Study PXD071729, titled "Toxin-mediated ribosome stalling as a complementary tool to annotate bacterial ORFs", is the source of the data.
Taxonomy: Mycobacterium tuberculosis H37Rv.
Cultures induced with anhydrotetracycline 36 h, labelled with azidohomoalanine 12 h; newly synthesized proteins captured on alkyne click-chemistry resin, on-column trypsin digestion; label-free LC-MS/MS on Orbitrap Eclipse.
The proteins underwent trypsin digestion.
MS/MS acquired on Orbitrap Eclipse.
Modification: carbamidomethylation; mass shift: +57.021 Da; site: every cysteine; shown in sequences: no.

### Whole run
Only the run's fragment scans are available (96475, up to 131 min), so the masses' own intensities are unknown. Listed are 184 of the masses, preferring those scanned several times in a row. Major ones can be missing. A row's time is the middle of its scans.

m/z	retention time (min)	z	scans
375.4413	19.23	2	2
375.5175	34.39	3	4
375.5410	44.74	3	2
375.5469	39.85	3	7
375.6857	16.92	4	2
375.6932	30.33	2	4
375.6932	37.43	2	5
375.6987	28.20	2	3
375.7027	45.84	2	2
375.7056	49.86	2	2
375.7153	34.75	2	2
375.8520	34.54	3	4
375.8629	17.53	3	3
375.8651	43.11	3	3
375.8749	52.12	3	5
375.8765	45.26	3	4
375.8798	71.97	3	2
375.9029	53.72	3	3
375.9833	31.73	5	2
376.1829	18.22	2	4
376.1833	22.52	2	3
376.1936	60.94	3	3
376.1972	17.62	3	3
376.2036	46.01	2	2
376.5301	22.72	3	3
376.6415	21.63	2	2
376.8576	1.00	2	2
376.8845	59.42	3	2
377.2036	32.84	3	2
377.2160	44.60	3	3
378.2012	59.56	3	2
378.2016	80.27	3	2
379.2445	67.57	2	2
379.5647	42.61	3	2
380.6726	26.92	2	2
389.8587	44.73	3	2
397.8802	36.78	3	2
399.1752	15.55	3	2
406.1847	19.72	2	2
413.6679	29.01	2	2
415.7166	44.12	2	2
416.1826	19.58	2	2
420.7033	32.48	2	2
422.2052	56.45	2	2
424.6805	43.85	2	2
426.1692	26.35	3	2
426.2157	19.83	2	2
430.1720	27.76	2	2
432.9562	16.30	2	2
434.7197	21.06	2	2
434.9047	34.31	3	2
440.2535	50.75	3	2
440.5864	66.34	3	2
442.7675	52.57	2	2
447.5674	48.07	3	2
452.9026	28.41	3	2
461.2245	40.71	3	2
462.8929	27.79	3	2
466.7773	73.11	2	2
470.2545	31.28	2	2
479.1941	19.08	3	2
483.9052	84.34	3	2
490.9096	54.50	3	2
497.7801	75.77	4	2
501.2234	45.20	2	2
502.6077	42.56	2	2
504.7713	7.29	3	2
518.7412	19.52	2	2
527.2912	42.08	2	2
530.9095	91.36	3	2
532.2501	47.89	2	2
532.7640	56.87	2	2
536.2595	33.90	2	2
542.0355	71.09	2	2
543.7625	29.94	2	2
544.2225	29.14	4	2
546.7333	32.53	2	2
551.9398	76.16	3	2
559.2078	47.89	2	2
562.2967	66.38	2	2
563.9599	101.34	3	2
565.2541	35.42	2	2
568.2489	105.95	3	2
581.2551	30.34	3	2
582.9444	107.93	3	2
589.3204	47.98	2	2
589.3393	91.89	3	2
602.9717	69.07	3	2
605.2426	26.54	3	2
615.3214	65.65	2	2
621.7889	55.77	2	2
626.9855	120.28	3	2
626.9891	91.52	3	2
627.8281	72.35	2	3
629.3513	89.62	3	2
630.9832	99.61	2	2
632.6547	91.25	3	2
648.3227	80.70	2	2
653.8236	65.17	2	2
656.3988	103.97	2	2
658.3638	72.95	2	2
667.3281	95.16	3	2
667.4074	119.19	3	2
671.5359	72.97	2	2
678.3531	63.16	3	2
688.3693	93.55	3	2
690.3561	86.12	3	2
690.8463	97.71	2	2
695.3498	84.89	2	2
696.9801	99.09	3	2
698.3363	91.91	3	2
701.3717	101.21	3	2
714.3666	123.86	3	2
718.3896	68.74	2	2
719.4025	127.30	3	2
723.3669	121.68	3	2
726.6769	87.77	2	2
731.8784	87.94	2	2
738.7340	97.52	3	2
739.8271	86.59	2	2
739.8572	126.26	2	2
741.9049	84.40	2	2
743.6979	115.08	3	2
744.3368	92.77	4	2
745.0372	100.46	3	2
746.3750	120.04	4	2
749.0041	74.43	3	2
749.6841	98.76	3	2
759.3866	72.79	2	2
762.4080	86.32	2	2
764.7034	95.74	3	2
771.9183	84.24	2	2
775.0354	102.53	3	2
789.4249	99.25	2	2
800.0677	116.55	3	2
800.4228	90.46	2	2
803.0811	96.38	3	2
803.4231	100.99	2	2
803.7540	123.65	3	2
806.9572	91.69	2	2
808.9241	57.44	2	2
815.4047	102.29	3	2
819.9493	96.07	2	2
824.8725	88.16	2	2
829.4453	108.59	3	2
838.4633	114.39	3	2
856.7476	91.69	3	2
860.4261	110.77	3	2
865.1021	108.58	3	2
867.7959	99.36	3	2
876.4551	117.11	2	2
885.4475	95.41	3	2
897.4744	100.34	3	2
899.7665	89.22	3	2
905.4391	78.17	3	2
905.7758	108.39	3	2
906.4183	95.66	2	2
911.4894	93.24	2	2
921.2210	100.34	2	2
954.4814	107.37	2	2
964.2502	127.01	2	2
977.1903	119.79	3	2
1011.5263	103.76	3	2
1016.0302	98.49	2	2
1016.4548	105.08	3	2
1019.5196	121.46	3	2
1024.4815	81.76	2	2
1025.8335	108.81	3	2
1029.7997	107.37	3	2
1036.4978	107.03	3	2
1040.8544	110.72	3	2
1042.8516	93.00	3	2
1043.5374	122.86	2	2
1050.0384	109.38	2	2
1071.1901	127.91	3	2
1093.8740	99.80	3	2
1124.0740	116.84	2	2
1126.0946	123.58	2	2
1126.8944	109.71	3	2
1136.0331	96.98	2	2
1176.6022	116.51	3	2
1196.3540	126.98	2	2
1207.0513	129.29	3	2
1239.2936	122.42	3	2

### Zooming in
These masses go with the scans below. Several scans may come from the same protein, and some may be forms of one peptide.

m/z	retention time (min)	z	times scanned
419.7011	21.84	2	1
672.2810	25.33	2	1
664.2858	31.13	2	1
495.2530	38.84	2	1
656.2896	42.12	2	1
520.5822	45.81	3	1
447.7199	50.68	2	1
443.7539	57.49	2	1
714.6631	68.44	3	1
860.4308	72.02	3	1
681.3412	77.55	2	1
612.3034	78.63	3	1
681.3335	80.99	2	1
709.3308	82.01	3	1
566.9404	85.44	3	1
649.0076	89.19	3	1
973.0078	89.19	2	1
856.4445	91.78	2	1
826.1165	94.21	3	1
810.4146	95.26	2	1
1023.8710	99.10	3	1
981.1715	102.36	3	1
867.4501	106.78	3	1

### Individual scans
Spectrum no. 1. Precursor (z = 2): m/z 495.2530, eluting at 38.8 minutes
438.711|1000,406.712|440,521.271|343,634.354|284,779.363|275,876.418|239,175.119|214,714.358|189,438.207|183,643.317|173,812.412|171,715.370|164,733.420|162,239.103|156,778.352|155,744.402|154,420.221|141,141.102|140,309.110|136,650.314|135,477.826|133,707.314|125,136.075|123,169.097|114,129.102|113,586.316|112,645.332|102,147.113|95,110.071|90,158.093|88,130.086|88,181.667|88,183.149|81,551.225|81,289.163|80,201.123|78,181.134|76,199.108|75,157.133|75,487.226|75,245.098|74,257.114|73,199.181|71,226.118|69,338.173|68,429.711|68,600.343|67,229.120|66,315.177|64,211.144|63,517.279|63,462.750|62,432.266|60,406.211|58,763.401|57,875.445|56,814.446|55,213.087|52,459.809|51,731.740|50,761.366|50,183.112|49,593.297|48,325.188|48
Best candidate: IPEEM[Oxidation]NLK, 0.99
Fragment ions: y1-18 = 129.102 | y1-17 = 130.086 | y1 = 147.113 | a2 = 183.149 | b2 = 211.144 | y7-64^2 = 406.712 | y7-18^2 = 429.711 | y7^2 = 438.711 | y4 = 521.271 | y5-64 = 586.316 | y5 = 650.314 | y6 = 779.363 | y7-64 = 812.412 | y7 = 876.418

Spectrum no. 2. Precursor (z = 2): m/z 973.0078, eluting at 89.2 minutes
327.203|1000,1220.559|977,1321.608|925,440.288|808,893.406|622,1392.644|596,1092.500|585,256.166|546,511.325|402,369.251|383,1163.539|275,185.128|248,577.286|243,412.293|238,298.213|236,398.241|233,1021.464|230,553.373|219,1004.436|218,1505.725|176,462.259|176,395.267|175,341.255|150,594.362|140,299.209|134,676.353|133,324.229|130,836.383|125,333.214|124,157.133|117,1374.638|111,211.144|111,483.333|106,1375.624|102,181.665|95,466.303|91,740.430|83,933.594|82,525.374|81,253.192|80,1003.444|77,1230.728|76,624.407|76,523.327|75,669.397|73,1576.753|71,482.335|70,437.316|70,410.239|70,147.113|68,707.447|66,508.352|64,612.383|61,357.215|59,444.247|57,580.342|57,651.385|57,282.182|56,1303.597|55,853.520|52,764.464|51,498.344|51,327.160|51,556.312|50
Best candidate: IAIAALATGAAQGCVDESVK, 0.99
Fragment ions: y1 = 147.113 | a2 = 157.133 | b2 = 185.128 | int AIA = 256.166 | b3 = 298.213 | int AIAA = 327.203 | y3 = 333.214 | a4 = 341.255 | int ALAT = 357.215 | b4 = 369.251 | a5 = 412.293 | b5 = 440.288 | y4-18 = 444.247 | y4 = 462.259 | a6 = 525.374 | b6 = 553.373 | y5 = 577.286 | b7 = 624.407 | y6 = 676.353 | b8-18 = 707.447 | b9-18 = 764.464 | y7 = 836.383 | b10 = 853.520 | y8 = 893.406 | y9-17 = 1004.436 | y9 = 1021.464 | y10 = 1092.500 | y11 = 1163.539 | y12 = 1220.559 | y13-18 = 1303.597 | y13 = 1321.608 | y14-18 = 1374.638 | y14-17 = 1375.624 | y14 = 1392.644 | y15 = 1505.725 | y16 = 1576.753

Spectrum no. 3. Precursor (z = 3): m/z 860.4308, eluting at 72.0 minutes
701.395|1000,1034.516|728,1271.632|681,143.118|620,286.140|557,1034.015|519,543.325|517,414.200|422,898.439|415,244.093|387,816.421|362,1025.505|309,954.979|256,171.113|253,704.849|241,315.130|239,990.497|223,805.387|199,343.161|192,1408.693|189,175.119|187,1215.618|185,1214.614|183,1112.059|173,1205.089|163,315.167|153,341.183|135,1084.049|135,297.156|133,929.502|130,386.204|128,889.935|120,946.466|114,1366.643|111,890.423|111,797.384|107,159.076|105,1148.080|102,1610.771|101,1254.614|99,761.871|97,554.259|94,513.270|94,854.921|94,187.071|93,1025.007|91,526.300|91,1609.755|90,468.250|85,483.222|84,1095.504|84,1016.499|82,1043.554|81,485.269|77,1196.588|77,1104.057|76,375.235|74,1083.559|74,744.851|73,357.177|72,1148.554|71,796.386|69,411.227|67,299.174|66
Best candidate: AVDAGVSAISVSNHGGNNLDGTPASIR, 0.99
Fragment ions: a2 = 143.118 | int SA = 159.076 | b2 = 171.113 | y1 = 175.119 | int DA = 187.071 | int DAG = 244.093 | b3 = 286.140 | int AGVS = 315.167 | int NLD = 343.161 | b4 = 357.177 | y3 = 375.235 | a5 = 386.204 | b5 = 414.200 | a6 = 485.269 | b6 = 513.270 | y5-17 = 526.300 | y5 = 543.325 | y7 = 701.395 | y14^2 = 704.849 | y15^2 = 761.871 | y16-18^2 = 796.386 | y16^2 = 805.387 | y8 = 816.421 | y17^2 = 854.921 | y18^2 = 898.439 | y9 = 929.502 | y19-17^2 = 946.466 | y19^2 = 954.979 | y20^2 = 990.497 | y21-18^2 = 1025.007 | y21-17^2 = 1025.505 | y21^2 = 1034.015 | y21^2+i = 1034.516 | y10 = 1043.554 | y23^2 = 1112.059 | y25^2 = 1205.089 | y12 = 1214.614 | y12+i = 1215.618 | y26^2 = 1254.614 | y13 = 1271.632 | y14 = 1408.693 | y16 = 1609.755 | y16+i = 1610.771

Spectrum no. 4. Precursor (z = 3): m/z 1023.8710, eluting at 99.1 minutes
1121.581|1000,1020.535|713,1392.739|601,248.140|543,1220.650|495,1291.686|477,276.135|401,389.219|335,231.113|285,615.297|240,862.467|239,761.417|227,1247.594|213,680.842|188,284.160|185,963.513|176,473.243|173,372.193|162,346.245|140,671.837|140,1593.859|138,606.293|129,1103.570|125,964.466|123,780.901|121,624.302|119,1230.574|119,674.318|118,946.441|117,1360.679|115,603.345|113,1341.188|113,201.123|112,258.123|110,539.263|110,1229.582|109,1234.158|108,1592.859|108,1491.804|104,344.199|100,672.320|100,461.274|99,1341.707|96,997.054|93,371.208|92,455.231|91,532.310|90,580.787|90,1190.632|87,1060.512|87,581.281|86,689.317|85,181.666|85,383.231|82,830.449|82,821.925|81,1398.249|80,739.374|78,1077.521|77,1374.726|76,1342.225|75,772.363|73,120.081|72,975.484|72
Best candidate: QFITNSGTDITSLVTVTAVTGTTGTAADAKK, 0.99
Fragment ions: Imm-F = 120.081 | int SL = 201.123 | a2 = 248.140 | b2-18 = 258.123 | b2 = 276.135 | y3 = 346.245 | b3-18 = 371.208 | b3-17 = 372.193 | b3 = 389.219 | y4 = 461.274 | b4-17 = 473.243 | y5 = 532.310 | y6 = 603.345 | b6-17 = 674.318 | y8 = 761.417 | y9 = 862.467 | y10 = 963.513 | y21^2 = 997.054 | y11 = 1020.535 | b10 = 1077.521 | y12-18 = 1103.570 | y12 = 1121.581 | y13 = 1220.650 | b12-18 = 1247.594 | y14 = 1291.686 | y28^2 = 1341.188 | b13-18 = 1360.679 | y15-18 = 1374.726 | y15 = 1392.739 | y16 = 1491.804 | y17 = 1592.859 | y17+i = 1593.859

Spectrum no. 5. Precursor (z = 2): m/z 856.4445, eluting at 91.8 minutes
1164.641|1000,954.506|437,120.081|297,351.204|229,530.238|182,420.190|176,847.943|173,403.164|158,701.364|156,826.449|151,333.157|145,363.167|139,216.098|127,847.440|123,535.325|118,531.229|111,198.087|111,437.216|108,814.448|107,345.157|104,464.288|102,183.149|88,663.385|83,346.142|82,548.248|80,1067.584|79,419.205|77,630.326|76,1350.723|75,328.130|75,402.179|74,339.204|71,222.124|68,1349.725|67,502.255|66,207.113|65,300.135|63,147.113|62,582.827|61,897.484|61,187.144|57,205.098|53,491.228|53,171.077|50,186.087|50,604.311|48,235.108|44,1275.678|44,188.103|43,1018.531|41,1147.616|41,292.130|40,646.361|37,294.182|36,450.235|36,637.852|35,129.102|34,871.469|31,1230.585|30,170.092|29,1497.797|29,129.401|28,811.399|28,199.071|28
Best candidate: QSFGQPIGAYQAIGFK, 0.99
Fragment ions: Imm-F = 120.081 | y1-18 = 129.102 | y1 = 147.113 | int GQ = 186.087 | a2 = 188.103 | b2-18 = 198.087 | b2-17 = 199.071 | int FG = 205.098 | int SF-28 = 207.113 | b2 = 216.098 | int SF = 235.108 | int YQ = 292.130 | y2 = 294.182 | int FGQ = 333.157 | int QPI = 339.204 | b3-18 = 345.157 | b3-17 = 346.142 | y3 = 351.204 | b3 = 363.167 | b4-18 = 402.179 | b4-17 = 403.164 | b4 = 420.190 | y4 = 464.288 | b5-18 = 530.238 | y5 = 535.325 | b5 = 548.248 | y11^2 = 582.827 | int PIGAYQ = 630.326 | y6-17 = 646.361 | y6 = 663.385 | y7 = 826.449 | precursor-18^2 = 847.440 | precursor-18^2+i = 847.943 | y8 = 897.484 | y9 = 954.506 | y10 = 1067.584 | y11-17 = 1147.616 | y11 = 1164.641 | b12-18 = 1230.585 | y12-17 = 1275.678 | y13 = 1349.725 | y13+i = 1350.723

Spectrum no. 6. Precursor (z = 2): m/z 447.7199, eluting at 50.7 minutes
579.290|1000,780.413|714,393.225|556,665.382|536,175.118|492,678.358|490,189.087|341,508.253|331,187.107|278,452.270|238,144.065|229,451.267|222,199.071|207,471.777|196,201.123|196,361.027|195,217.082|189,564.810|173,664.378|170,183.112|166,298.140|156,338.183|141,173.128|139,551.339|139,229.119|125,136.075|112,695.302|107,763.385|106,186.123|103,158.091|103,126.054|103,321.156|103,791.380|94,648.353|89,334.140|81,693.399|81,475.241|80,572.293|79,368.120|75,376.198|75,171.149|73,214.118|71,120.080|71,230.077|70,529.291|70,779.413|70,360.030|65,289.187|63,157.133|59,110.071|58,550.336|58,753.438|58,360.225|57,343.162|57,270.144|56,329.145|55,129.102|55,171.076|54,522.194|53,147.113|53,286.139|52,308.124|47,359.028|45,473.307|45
Best candidate: DTVADFAR, 0.99
Fragment ions: Imm-F = 120.080 | y1-17 = 158.091 | y1 = 175.118 | a2 = 189.087 | b2-18 = 199.071 | b2 = 217.082 | int VAD = 286.139 | b3-18 = 298.140 | int ADF = 334.140 | y3-17 = 376.198 | y3 = 393.225 | y4 = 508.253 | y5 = 579.290 | y6 = 678.358 | y7 = 779.413
Probable co-eluting peptide: LDNVIYR, 2+, precursor 446.75. Ions: b2 = 229.119 | y2 = 338.183 | b3 = 343.162 | y3 = 451.267 | y4 = 550.336 | y5 = 664.378

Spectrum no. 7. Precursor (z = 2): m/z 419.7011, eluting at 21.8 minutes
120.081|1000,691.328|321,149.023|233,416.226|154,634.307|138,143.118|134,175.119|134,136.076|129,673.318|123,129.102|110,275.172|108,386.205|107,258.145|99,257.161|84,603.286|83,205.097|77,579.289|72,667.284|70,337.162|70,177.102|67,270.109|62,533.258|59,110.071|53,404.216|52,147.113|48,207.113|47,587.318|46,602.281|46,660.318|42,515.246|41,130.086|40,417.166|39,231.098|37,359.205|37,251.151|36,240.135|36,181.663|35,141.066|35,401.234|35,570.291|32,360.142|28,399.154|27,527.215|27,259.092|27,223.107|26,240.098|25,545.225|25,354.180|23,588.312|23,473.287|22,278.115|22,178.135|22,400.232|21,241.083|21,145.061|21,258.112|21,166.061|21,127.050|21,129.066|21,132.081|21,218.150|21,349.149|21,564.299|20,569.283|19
Best candidate: FGTEEQK, 0.99
Fragment ions: Imm-F = 120.081 | y1-18 = 129.102 | y1-17 = 130.086 | y1 = 147.113 | a2 = 177.102 | b2 = 205.097 | int TE = 231.098 | int EE-18 = 241.083 | y2-18 = 257.161 | y2-17 = 258.145 | int EE = 259.092 | y2 = 275.172 | y6-18^2 = 337.162 | int TEE = 360.142 | y3-18 = 386.205 | y3 = 404.216 | int GTEE = 417.166 | y4-18 = 515.246 | y4 = 533.258 | y5 = 634.307 | y6-18 = 673.318 | y6 = 691.328

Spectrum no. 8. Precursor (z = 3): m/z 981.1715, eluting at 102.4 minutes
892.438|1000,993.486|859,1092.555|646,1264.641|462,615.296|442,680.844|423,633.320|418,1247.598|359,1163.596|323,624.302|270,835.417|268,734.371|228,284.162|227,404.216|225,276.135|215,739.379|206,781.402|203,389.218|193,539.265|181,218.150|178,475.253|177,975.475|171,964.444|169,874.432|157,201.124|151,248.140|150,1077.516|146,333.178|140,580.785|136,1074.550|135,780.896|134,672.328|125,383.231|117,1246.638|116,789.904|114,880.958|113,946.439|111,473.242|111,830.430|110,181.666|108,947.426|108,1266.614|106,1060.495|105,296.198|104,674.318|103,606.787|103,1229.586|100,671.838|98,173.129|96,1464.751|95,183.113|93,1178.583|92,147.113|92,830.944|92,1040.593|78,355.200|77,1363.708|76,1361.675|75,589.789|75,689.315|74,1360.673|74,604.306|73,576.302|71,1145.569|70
Compared with scan 4, the neutral mass is about 128.10 Da lighter. Shared peaks include scan 4's b2, b3 and b10. Shifted by that mass: scan 4's y3 to 218.150 (y2 here), y4 to 333.178 (y3 here), y5 to 404.216 (y4 here), y6 to 475.253 (y5 here), y8 to 633.320 (y7 here).
Best candidate: QFITNSGTDITSLVTVTAVTGTTGTAADAK, 0.99
Fragment ions: y1 = 147.113 | y2-17 = 201.124 | y2 = 218.150 | a2 = 248.140 | b2 = 276.135 | y3 = 333.178 | b3 = 389.218 | y4 = 404.216 | b4-17 = 473.242 | y5 = 475.253 | y6 = 576.302 | b5 = 604.306 | y14-17^2 = 624.302 | y7 = 633.320 | b6-17 = 674.318 | y8 = 734.371 | y9 = 835.417 | y10-18 = 874.432 | y10 = 892.438 | b9-18 = 946.439 | b9-17 = 947.426 | b9 = 964.444 | y11-18 = 975.475 | y11 = 993.486 | b10-17 = 1060.495 | y12-18 = 1074.550 | b10 = 1077.516 | y12 = 1092.555 | y13-18 = 1145.569 | y13 = 1163.596 | b11 = 1178.583 | y14-18 = 1246.638 | b12-18 = 1247.598 | y14 = 1264.641 | b13-18 = 1360.673 | b13-17 = 1361.675 | y15 = 1363.708 | y16 = 1464.751

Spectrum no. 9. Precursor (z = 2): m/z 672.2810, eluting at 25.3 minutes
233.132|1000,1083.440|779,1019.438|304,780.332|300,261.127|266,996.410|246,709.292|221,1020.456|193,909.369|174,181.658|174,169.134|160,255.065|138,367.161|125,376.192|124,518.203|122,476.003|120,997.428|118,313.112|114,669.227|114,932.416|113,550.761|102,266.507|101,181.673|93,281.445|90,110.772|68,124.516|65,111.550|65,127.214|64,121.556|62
Best candidate: M[Oxidation]ISSEAAM[Oxidation]DNSR, 0.99
Fragment ions: a2 = 233.132 | b2 = 261.127 | y3 = 376.192 | y6 = 709.292 | y7 = 780.332 | y8 = 909.369 | y9 = 996.410 | y10-64 = 1019.438 | y10 = 1083.440

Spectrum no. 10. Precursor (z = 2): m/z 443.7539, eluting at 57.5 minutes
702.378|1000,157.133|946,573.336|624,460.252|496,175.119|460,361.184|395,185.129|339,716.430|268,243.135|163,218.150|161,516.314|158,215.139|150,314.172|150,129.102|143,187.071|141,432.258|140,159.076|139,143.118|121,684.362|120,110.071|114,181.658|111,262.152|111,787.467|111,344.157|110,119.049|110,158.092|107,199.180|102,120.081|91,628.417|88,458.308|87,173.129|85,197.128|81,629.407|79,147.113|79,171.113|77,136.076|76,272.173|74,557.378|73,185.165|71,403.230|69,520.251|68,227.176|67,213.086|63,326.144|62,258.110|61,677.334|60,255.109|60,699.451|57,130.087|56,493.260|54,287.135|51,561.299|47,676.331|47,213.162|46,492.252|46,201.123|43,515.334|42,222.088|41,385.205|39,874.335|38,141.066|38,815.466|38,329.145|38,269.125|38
Best candidate: ALELVGER, 0.99
Fragment ions: a2 = 157.133 | y1-17 = 158.092 | int GE-28 = 159.076 | y1 = 175.119 | b2 = 185.129 | int LV-28 = 185.165 | int GE = 187.071 | int LV = 213.162 | int LE-28 = 215.139 | int LE = 243.135 | y2-17 = 287.135 | b3 = 314.172 | y3-17 = 344.157 | y3 = 361.184 | y4 = 460.252 | y5 = 573.336 | y6-18 = 684.362 | y6 = 702.378 | y7 = 815.466

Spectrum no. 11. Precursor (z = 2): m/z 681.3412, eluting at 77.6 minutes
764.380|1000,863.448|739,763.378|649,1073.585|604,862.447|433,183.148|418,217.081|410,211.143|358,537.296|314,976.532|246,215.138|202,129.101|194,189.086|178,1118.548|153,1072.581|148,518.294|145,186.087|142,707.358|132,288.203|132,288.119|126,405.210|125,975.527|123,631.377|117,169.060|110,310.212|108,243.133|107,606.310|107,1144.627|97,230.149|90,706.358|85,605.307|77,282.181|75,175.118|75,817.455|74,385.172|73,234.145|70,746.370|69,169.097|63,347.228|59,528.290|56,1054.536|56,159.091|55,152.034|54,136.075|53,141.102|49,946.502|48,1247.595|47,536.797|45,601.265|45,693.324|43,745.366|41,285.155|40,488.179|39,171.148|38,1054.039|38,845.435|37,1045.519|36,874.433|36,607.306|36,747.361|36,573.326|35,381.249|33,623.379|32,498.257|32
Best candidate: LEGDEWIINGSK selected as M+1, 0.90
Fragment ions: y1-18 = 129.101 | Imm-W = 159.091 | a2 = 215.138 | y2 = 234.145 | b2 = 243.133 | y4 = 405.210 | y5 = 518.294 | y6 = 631.377 | y7 = 817.455 | y8 = 946.502 | y10 = 1118.548 | y11 = 1247.595

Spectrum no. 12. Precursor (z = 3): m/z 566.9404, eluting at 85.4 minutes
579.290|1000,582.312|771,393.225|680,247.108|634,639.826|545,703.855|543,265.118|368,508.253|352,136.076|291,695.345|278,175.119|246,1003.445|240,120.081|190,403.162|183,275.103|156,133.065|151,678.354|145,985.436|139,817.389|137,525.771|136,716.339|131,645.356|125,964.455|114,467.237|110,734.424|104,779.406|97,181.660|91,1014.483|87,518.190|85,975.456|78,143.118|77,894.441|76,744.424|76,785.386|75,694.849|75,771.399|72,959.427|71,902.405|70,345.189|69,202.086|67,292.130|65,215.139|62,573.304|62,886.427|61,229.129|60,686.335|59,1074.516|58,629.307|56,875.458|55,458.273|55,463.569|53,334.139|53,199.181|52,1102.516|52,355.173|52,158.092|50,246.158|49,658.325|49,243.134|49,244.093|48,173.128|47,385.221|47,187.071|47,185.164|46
Against scan 6, this peptide measures about 804.37 Da heavier. Shared peaks include scan 6's y1, y3, y4, y5, y6 and y7.
Best candidate: EYQDLRDTVADFAR, 0.99
Fragment ions: Imm-F = 120.081 | Imm-Y = 136.076 | y1-17 = 158.092 | y1 = 175.119 | int AD = 187.071 | y2-17 = 229.129 | int QD = 244.093 | y2 = 246.158 | a2 = 265.118 | b2-18 = 275.103 | int YQ = 292.130 | int ADF = 334.139 | int DLR = 385.221 | y3 = 393.225 | b3-18 = 403.162 | y4 = 508.253 | b4-18 = 518.190 | y9^2 = 525.771 | y10-18^2 = 573.304 | y5 = 579.290 | y10^2 = 582.312 | y11^2 = 639.826 | y6 = 678.354 | y12-18^2 = 694.849 | y12-17^2 = 695.345 | y12^2 = 703.855 | y7 = 779.406 | y13^2 = 785.386 | y8 = 894.441 | b7-18 = 902.405 | b8-18 = 1003.445 | b9-18 = 1102.516
Probable co-eluting peptide: GIFTSSFGYR, 2+, precursor 567.78. Ions: y5 = 629.307 | y6 = 716.339 | y7 = 817.389 | y8 = 964.455

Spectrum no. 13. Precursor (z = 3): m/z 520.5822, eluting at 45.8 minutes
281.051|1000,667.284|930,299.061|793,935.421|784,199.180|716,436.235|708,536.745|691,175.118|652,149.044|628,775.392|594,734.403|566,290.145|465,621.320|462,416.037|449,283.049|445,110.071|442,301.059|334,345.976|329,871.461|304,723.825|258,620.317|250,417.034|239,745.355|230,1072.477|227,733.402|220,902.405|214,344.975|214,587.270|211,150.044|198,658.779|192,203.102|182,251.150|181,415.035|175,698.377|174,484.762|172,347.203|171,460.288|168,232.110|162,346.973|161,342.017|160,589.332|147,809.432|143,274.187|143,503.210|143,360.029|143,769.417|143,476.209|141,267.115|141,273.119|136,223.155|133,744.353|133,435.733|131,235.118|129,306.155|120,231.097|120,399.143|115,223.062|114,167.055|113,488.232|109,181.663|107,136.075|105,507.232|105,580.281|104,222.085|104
Best candidate: LICTHCGEEITAR, 0.99
Fragment ions: Imm-H = 110.071 | y1 = 175.118 | a2 = 199.180 | y3 = 347.203 | int CTH = 399.143 | y4 = 460.288 | y9^2 = 536.745 | y10^2 = 587.270 | y5 = 589.332 | y11^2 = 667.284 | y12^2 = 723.825 | y7 = 775.392 | y8 = 935.421 | y9 = 1072.477
Probable co-eluting peptide: APHLLMNSR, 2+, precursor 519.78. Ions: b3 = 306.155 | y4 = 507.232 | y5 = 620.317 | y6 = 733.402

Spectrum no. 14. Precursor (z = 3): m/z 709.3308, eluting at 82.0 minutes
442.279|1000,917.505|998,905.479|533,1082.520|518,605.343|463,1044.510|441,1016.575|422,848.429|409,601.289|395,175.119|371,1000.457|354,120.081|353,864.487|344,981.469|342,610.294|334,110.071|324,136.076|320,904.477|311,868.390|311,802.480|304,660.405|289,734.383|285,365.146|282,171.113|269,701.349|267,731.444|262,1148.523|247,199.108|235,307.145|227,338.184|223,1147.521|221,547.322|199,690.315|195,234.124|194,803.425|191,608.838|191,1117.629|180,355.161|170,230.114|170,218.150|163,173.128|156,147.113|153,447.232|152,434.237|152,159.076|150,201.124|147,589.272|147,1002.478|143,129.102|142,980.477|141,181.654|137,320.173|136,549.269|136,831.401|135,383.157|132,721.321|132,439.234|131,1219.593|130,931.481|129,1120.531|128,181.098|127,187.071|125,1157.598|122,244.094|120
Best candidate: DATQIHGGYGFMNEYPVAR, 0.90
Fragment ions: Imm-H = 110.071 | Imm-F = 120.081 | Imm-Y = 136.076 | a2 = 159.076 | y1 = 175.119 | b2 = 187.071 | y4 = 442.279 | y5 = 605.343 | y6 = 734.383 | y7-17 = 831.401 | y7 = 848.429 | b10 = 1000.457 | b11 = 1147.521 | b11+i = 1148.523
Probable co-eluting peptide: LSTTVDAALLTSAR, 2+, precursor 709.90. Ions: b2 = 201.124 | y4 = 434.237 | y5 = 547.322 | y6 = 660.405 | y7 = 731.444 | y8 = 802.480 | y9 = 917.505 | y10 = 1016.575 | y11 = 1117.629

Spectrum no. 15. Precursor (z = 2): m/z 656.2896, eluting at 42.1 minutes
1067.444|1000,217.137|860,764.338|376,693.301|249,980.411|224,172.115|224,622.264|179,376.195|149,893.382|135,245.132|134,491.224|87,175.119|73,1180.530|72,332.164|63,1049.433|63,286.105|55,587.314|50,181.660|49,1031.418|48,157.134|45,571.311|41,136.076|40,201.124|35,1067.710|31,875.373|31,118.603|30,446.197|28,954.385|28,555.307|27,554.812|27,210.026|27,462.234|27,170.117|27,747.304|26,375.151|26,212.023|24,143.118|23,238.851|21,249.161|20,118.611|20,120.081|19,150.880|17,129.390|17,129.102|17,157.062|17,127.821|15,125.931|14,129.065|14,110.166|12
Best candidate: MISSEAAMDNSR, 0.99
Fragment ions: y1 = 175.119 | int IS = 201.124 | a2 = 217.137 | b2 = 245.132 | b3 = 332.164 | int SSEA = 375.151 | y3 = 376.195 | y4 = 491.224 | y5 = 622.264 | y6 = 693.301 | y7-17 = 747.304 | y7 = 764.338 | y8-18 = 875.373 | y8 = 893.382 | y9 = 980.411 | y10-18 = 1049.433 | y10 = 1067.444 | y11 = 1180.530

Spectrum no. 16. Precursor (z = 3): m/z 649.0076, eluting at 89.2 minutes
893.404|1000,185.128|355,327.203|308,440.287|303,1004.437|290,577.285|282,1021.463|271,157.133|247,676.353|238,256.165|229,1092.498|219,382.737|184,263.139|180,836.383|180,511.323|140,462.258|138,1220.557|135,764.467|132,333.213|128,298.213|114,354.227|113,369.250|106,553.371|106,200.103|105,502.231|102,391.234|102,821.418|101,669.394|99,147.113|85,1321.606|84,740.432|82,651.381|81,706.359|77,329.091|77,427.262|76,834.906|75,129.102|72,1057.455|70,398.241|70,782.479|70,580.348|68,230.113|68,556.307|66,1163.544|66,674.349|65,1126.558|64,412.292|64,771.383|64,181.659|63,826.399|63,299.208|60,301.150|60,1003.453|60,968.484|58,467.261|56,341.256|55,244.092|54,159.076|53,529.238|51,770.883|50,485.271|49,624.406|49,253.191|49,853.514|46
Same neutral mass as scan 2, at another charge and at about the same time. Shared peaks include that scan's y6, y7, y8, y9, y10, y11, y12 and y13.
Best candidate: IAIAALATGAAQGCVDESVK, 0.99
Fragment ions: y1-18 = 129.102 | y1 = 147.113 | a2 = 157.133 | int TG = 159.076 | b2 = 185.128 | int AQ = 200.103 | int ATG = 230.113 | int AIA = 256.165 | b3 = 298.213 | int ATGA = 301.150 | int AIAA = 327.203 | y3 = 333.213 | a4 = 341.256 | b4 = 369.250 | a5 = 412.292 | b5 = 440.287 | y4 = 462.258 | y9-18^2 = 502.231 | b6 = 553.371 | y5 = 577.285 | b7 = 624.406 | y6 = 676.353 | b9-18 = 764.467 | b9 = 782.479 | y7 = 836.383 | b10 = 853.514 | y8 = 893.404 | y9-18 = 1003.453 | y9-17 = 1004.437 | y9 = 1021.463 | y10 = 1092.498 | y11 = 1163.544 | y12 = 1220.557 | y13 = 1321.606

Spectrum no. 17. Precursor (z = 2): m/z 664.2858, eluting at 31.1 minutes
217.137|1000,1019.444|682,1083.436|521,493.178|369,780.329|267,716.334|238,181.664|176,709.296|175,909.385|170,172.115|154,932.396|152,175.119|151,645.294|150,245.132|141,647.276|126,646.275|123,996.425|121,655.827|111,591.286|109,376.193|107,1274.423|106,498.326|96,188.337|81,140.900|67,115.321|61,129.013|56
Relative to scan 9, this peptide measures about 15.99 Da lighter. Shared peaks include that scan's y3, y6, y7 and y10. Moved by the same mass: scan 9's b2 to 245.132.
Best candidate: MISSEAAM[Oxidation]DNSR, 0.99
Fragment ions: y1 = 175.119 | a2 = 217.137 | b2 = 245.132 | y3 = 376.193 | y6-64 = 645.294 | y6 = 709.296 | y7-64 = 716.334 | y7 = 780.329 | y10-64 = 1019.444 | y10 = 1083.436

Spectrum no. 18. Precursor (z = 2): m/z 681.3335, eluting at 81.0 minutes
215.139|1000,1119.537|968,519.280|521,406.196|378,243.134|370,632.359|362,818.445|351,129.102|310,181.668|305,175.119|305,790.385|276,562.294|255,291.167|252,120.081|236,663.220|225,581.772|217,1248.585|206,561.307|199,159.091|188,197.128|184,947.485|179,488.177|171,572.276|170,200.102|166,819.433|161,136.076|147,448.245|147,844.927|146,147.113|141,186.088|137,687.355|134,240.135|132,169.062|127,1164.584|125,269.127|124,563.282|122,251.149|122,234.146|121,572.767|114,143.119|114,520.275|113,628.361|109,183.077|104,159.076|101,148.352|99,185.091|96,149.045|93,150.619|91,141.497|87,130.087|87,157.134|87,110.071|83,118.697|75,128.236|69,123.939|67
Best candidate: LEGDEWIIN[Deamidated]GSK, 0.99
Fragment ions: y1-18 = 129.102 | y1-17 = 130.087 | y1 = 147.113 | Imm-W = 159.091 | a2 = 215.139 | y2 = 234.146 | b2 = 243.134 | y3 = 291.167 | y4 = 406.196 | int GDEW = 488.177 | y5 = 519.280 | y6 = 632.359 | y7 = 818.445 | y8 = 947.485 | y10 = 1119.537 | y11 = 1248.585

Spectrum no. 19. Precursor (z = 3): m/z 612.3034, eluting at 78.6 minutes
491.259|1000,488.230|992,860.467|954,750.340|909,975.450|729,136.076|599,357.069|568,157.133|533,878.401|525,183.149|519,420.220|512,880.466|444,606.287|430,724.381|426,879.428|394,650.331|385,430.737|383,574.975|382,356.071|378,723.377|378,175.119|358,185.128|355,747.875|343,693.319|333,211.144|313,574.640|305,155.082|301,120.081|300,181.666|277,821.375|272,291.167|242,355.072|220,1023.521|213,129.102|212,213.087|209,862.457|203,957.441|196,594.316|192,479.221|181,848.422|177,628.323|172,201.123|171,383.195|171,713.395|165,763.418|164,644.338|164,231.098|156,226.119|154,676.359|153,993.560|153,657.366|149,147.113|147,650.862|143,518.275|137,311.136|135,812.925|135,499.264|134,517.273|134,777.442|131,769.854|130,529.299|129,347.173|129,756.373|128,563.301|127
Best candidate: ALAGFGLTEPGAGSDAGSTR, 0.99
Fragment ions: Imm-F = 120.081 | int PG = 155.082 | a2 = 157.133 | y1 = 175.119 | b2 = 185.128 | int TE-18 = 213.087 | int PGA = 226.119 | int TE = 231.098 | y4 = 420.220 | y11-18^2 = 479.221 | y11^2 = 488.230 | y5 = 491.259 | b6-18 = 499.264 | b6 = 517.273 | y6 = 606.287 | y7 = 693.319 | b8-18 = 713.395 | y8 = 750.340 | y9 = 821.375 | y10 = 878.401 | y11-18 = 957.441 | y11 = 975.450
Probable co-eluting peptide: VTYPLSTMVGR, 2+, precursor 612.33. Ions: b2 = 201.123 | y5 = 563.301 | y6 = 650.331 | y7 = 763.418 | y8 = 860.467

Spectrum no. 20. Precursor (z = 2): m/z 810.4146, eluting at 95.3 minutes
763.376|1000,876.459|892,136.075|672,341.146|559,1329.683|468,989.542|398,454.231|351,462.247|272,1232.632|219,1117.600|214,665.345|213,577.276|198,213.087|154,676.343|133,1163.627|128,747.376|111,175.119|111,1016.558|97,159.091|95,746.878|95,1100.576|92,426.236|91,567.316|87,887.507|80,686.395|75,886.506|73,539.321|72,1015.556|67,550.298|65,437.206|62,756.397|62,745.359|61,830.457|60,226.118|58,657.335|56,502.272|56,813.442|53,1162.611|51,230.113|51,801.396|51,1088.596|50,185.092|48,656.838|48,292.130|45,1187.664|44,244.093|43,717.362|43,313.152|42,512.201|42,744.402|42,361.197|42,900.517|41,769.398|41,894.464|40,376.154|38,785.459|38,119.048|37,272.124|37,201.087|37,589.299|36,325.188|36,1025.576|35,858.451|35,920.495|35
Best candidate: AEAWFETVAIAQQR, 0.90
Fragment ions: Imm-W = 159.091 | y1 = 175.119 | b2 = 201.087 | b3 = 272.124 | y4 = 502.272 | y6 = 686.395 | y7 = 785.459 | precursor-18^2 = 801.396 | y8 = 886.506 | y8+i = 887.507 | y9 = 1015.556 | y10 = 1162.611
Probable co-eluting peptide: GAYPDQLISVDTWR, 2+, precursor 810.91. Ions: b3 = 292.130 | y2 = 361.197 | y3 = 462.247 | y4 = 577.276 | y5 = 676.343 | y6 = 763.376 | y7 = 876.459 | y8 = 989.542 | y9 = 1117.600 | y10 = 1232.632 | y11 = 1329.683

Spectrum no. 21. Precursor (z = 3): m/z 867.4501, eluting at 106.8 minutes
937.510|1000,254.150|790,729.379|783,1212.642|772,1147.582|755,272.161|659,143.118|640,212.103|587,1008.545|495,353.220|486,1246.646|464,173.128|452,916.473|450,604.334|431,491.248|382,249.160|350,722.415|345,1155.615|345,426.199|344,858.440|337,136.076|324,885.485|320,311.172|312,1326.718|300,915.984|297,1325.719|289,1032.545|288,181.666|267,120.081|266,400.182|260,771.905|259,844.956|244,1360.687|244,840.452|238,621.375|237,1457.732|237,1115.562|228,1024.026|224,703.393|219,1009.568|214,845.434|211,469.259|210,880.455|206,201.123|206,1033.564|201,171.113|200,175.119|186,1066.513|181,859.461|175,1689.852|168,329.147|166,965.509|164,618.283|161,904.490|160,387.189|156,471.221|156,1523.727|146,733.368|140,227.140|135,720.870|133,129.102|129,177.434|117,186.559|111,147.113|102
Best candidate: GITVADNVAAFSELGFAPHVIGATDK, 0.99
Fragment ions: Imm-F = 120.081 | y1-18 = 129.102 | a2 = 143.118 | y1 = 147.113 | b2 = 171.113 | int TV-28 = 173.128 | int TV = 201.123 | b3-18 = 254.150 | b3 = 272.161 | int DNV = 329.147 | b4-18 = 353.220 | int TVAD = 387.189 | int VADN = 400.182 | y9^2 = 469.259 | y5 = 491.248 | y6 = 604.334 | y7 = 703.393 | y8 = 840.452 | y17^2 = 880.455 | y18^2 = 915.984 | y9 = 937.510 | y19^2 = 965.509 | y10 = 1008.545 | y22^2 = 1115.562 | y11 = 1155.615 | y12 = 1212.642 | y13 = 1325.719 | y13+i = 1326.718

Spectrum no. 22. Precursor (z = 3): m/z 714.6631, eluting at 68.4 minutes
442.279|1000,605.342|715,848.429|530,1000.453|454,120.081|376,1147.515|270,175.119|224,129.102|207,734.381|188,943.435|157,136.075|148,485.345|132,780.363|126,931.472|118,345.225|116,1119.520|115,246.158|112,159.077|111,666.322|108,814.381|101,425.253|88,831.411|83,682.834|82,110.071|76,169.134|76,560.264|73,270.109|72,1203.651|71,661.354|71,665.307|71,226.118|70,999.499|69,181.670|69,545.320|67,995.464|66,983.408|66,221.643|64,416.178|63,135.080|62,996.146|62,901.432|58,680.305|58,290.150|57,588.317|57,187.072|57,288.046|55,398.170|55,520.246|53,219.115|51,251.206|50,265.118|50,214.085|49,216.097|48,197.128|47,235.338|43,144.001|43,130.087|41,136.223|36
Compared with scan 14, this peptide measures about 16.00 Da heavier. The peaks in common include scan 14's b2, b10, b11, y1, y4, y5, y6 and y7.
Best candidate: DATQIHGGYGFM[Oxidation]NEYPVAR, 0.99
Fragment ions: Imm-H = 110.071 | Imm-F = 120.081 | Imm-Y = 136.075 | a2 = 159.077 | int PV-28 = 169.134 | y1 = 175.119 | b2 = 187.072 | int PV = 197.128 | y4^2 = 221.643 | y2 = 246.158 | b3-18 = 270.109 | y3 = 345.225 | b4-18 = 398.170 | b4 = 416.178 | y4-17 = 425.253 | y4 = 442.279 | y5-17 = 588.317 | y5 = 605.342 | b6 = 666.322 | y6 = 734.381 | b8 = 780.363 | y7 = 848.429 | y8-64 = 931.472 | b9 = 943.435 | y8 = 995.464 | b10 = 1000.453 | a11 = 1119.520 | b11 = 1147.515

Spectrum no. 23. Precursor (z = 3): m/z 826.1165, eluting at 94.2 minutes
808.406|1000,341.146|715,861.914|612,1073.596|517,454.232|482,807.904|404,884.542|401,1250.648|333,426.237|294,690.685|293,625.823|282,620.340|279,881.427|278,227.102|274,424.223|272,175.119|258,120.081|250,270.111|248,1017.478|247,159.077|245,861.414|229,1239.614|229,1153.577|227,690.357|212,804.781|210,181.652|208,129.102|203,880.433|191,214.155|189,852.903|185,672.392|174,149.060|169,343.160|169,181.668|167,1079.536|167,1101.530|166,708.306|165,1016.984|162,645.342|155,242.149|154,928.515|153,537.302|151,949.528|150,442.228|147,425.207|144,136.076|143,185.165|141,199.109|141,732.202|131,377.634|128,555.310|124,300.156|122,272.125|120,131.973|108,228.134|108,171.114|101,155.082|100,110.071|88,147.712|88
Best candidate: KEISTIIVPSGTPGFTVEPVYNK, 0.90
Fragment ions: Imm-F = 120.081 | y1-18 = 129.102 | Imm-Y = 136.076 | y3 = 424.223 | y5 = 620.340 | y11^2 = 625.823 | b6 = 672.392 | b8 = 884.542 | y9-17 = 1079.536 | y10 = 1153.577 | y11 = 1250.648

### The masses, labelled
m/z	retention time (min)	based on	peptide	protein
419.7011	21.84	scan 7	FGTEEQK	fadE19
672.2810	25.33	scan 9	M[Oxidation]ISSEAAM[Oxidation]DNSR	fadE19
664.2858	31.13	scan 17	MISSEAAM[Oxidation]DNSR	fadE19
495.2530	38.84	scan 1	IPEEM[Oxidation]NLK	mftD
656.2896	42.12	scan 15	MISSEAAMDNSR	fadE19
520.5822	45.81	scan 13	LICTHCGEEITAR	Rv3095 (or a close relative)
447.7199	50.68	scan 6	DTVADFAR	fadE19
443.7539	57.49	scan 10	ALELVGER	Rv3095 (or a close relative)
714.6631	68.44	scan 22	DATQIHGGYGFM[Oxidation]NEYPVAR	fadE19
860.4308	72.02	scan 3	AVDAGVSAISVSNHGGNNLDGTPASIR	mftD
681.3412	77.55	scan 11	LEGDEWIINGSK selected as M+1	fadE19
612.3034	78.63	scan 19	ALAGFGLTEPGAGSDAGSTR	fadE19
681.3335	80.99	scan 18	LEGDEWIIN[Deamidated]GSK	fadE19
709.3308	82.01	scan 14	DATQIHGGYGFMNEYPVAR	fadE19
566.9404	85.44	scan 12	EYQDLRDTVADFAR	fadE19
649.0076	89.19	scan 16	IAIAALATGAAQGCVDESVK	fadE19
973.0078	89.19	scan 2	IAIAALATGAAQGCVDESVK	fadE19
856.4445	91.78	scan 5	QSFGQPIGAYQAIGFK	fadE19
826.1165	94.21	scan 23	KEISTIIVPSGTPGFTVEPVYNK	fadE19
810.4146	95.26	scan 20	AEAWFETVAIAQQR	mftD
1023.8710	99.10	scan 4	QFITNSGTDITSLVTVTAVTGTTGTAADAKK	fadE19
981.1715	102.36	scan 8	QFITNSGTDITSLVTVTAVTGTTGTAADAK	fadE19
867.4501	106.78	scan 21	GITVADNVAAFSELGFAPHVIGATDK	mftD

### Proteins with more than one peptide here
- Scans 1, 3, 20 and 21: 4 peptides of Pre-mycofactocin synthase (mftD, P9WND7). These scans cover residues 2-15, 35-60, 172-179 and 265-291 of its 396 residues.
- Scans 2, 4, 5, 6, 7, 8, 9, 11, 12, 14, 15, 16, 17, 18, 19, 22 and 23: 12 peptides of Possible acyl-CoA dehydrogenase FadE19 (MMGC) (fadE19, I6Y0W5). These scans cover residues 16-29, 109-115, 127-146, 151-215, 258-277, 283-298 and 335-365 of its 394 residues.
- Scans 10 and 13: 2 peptides of Uncharacterized HTH-type transcriptional regulator Rv3095 (Rv3095, P9WMG3). These scans cover residues 18-25 and 129-141 of its 158 residues. Each could also come from a close relative.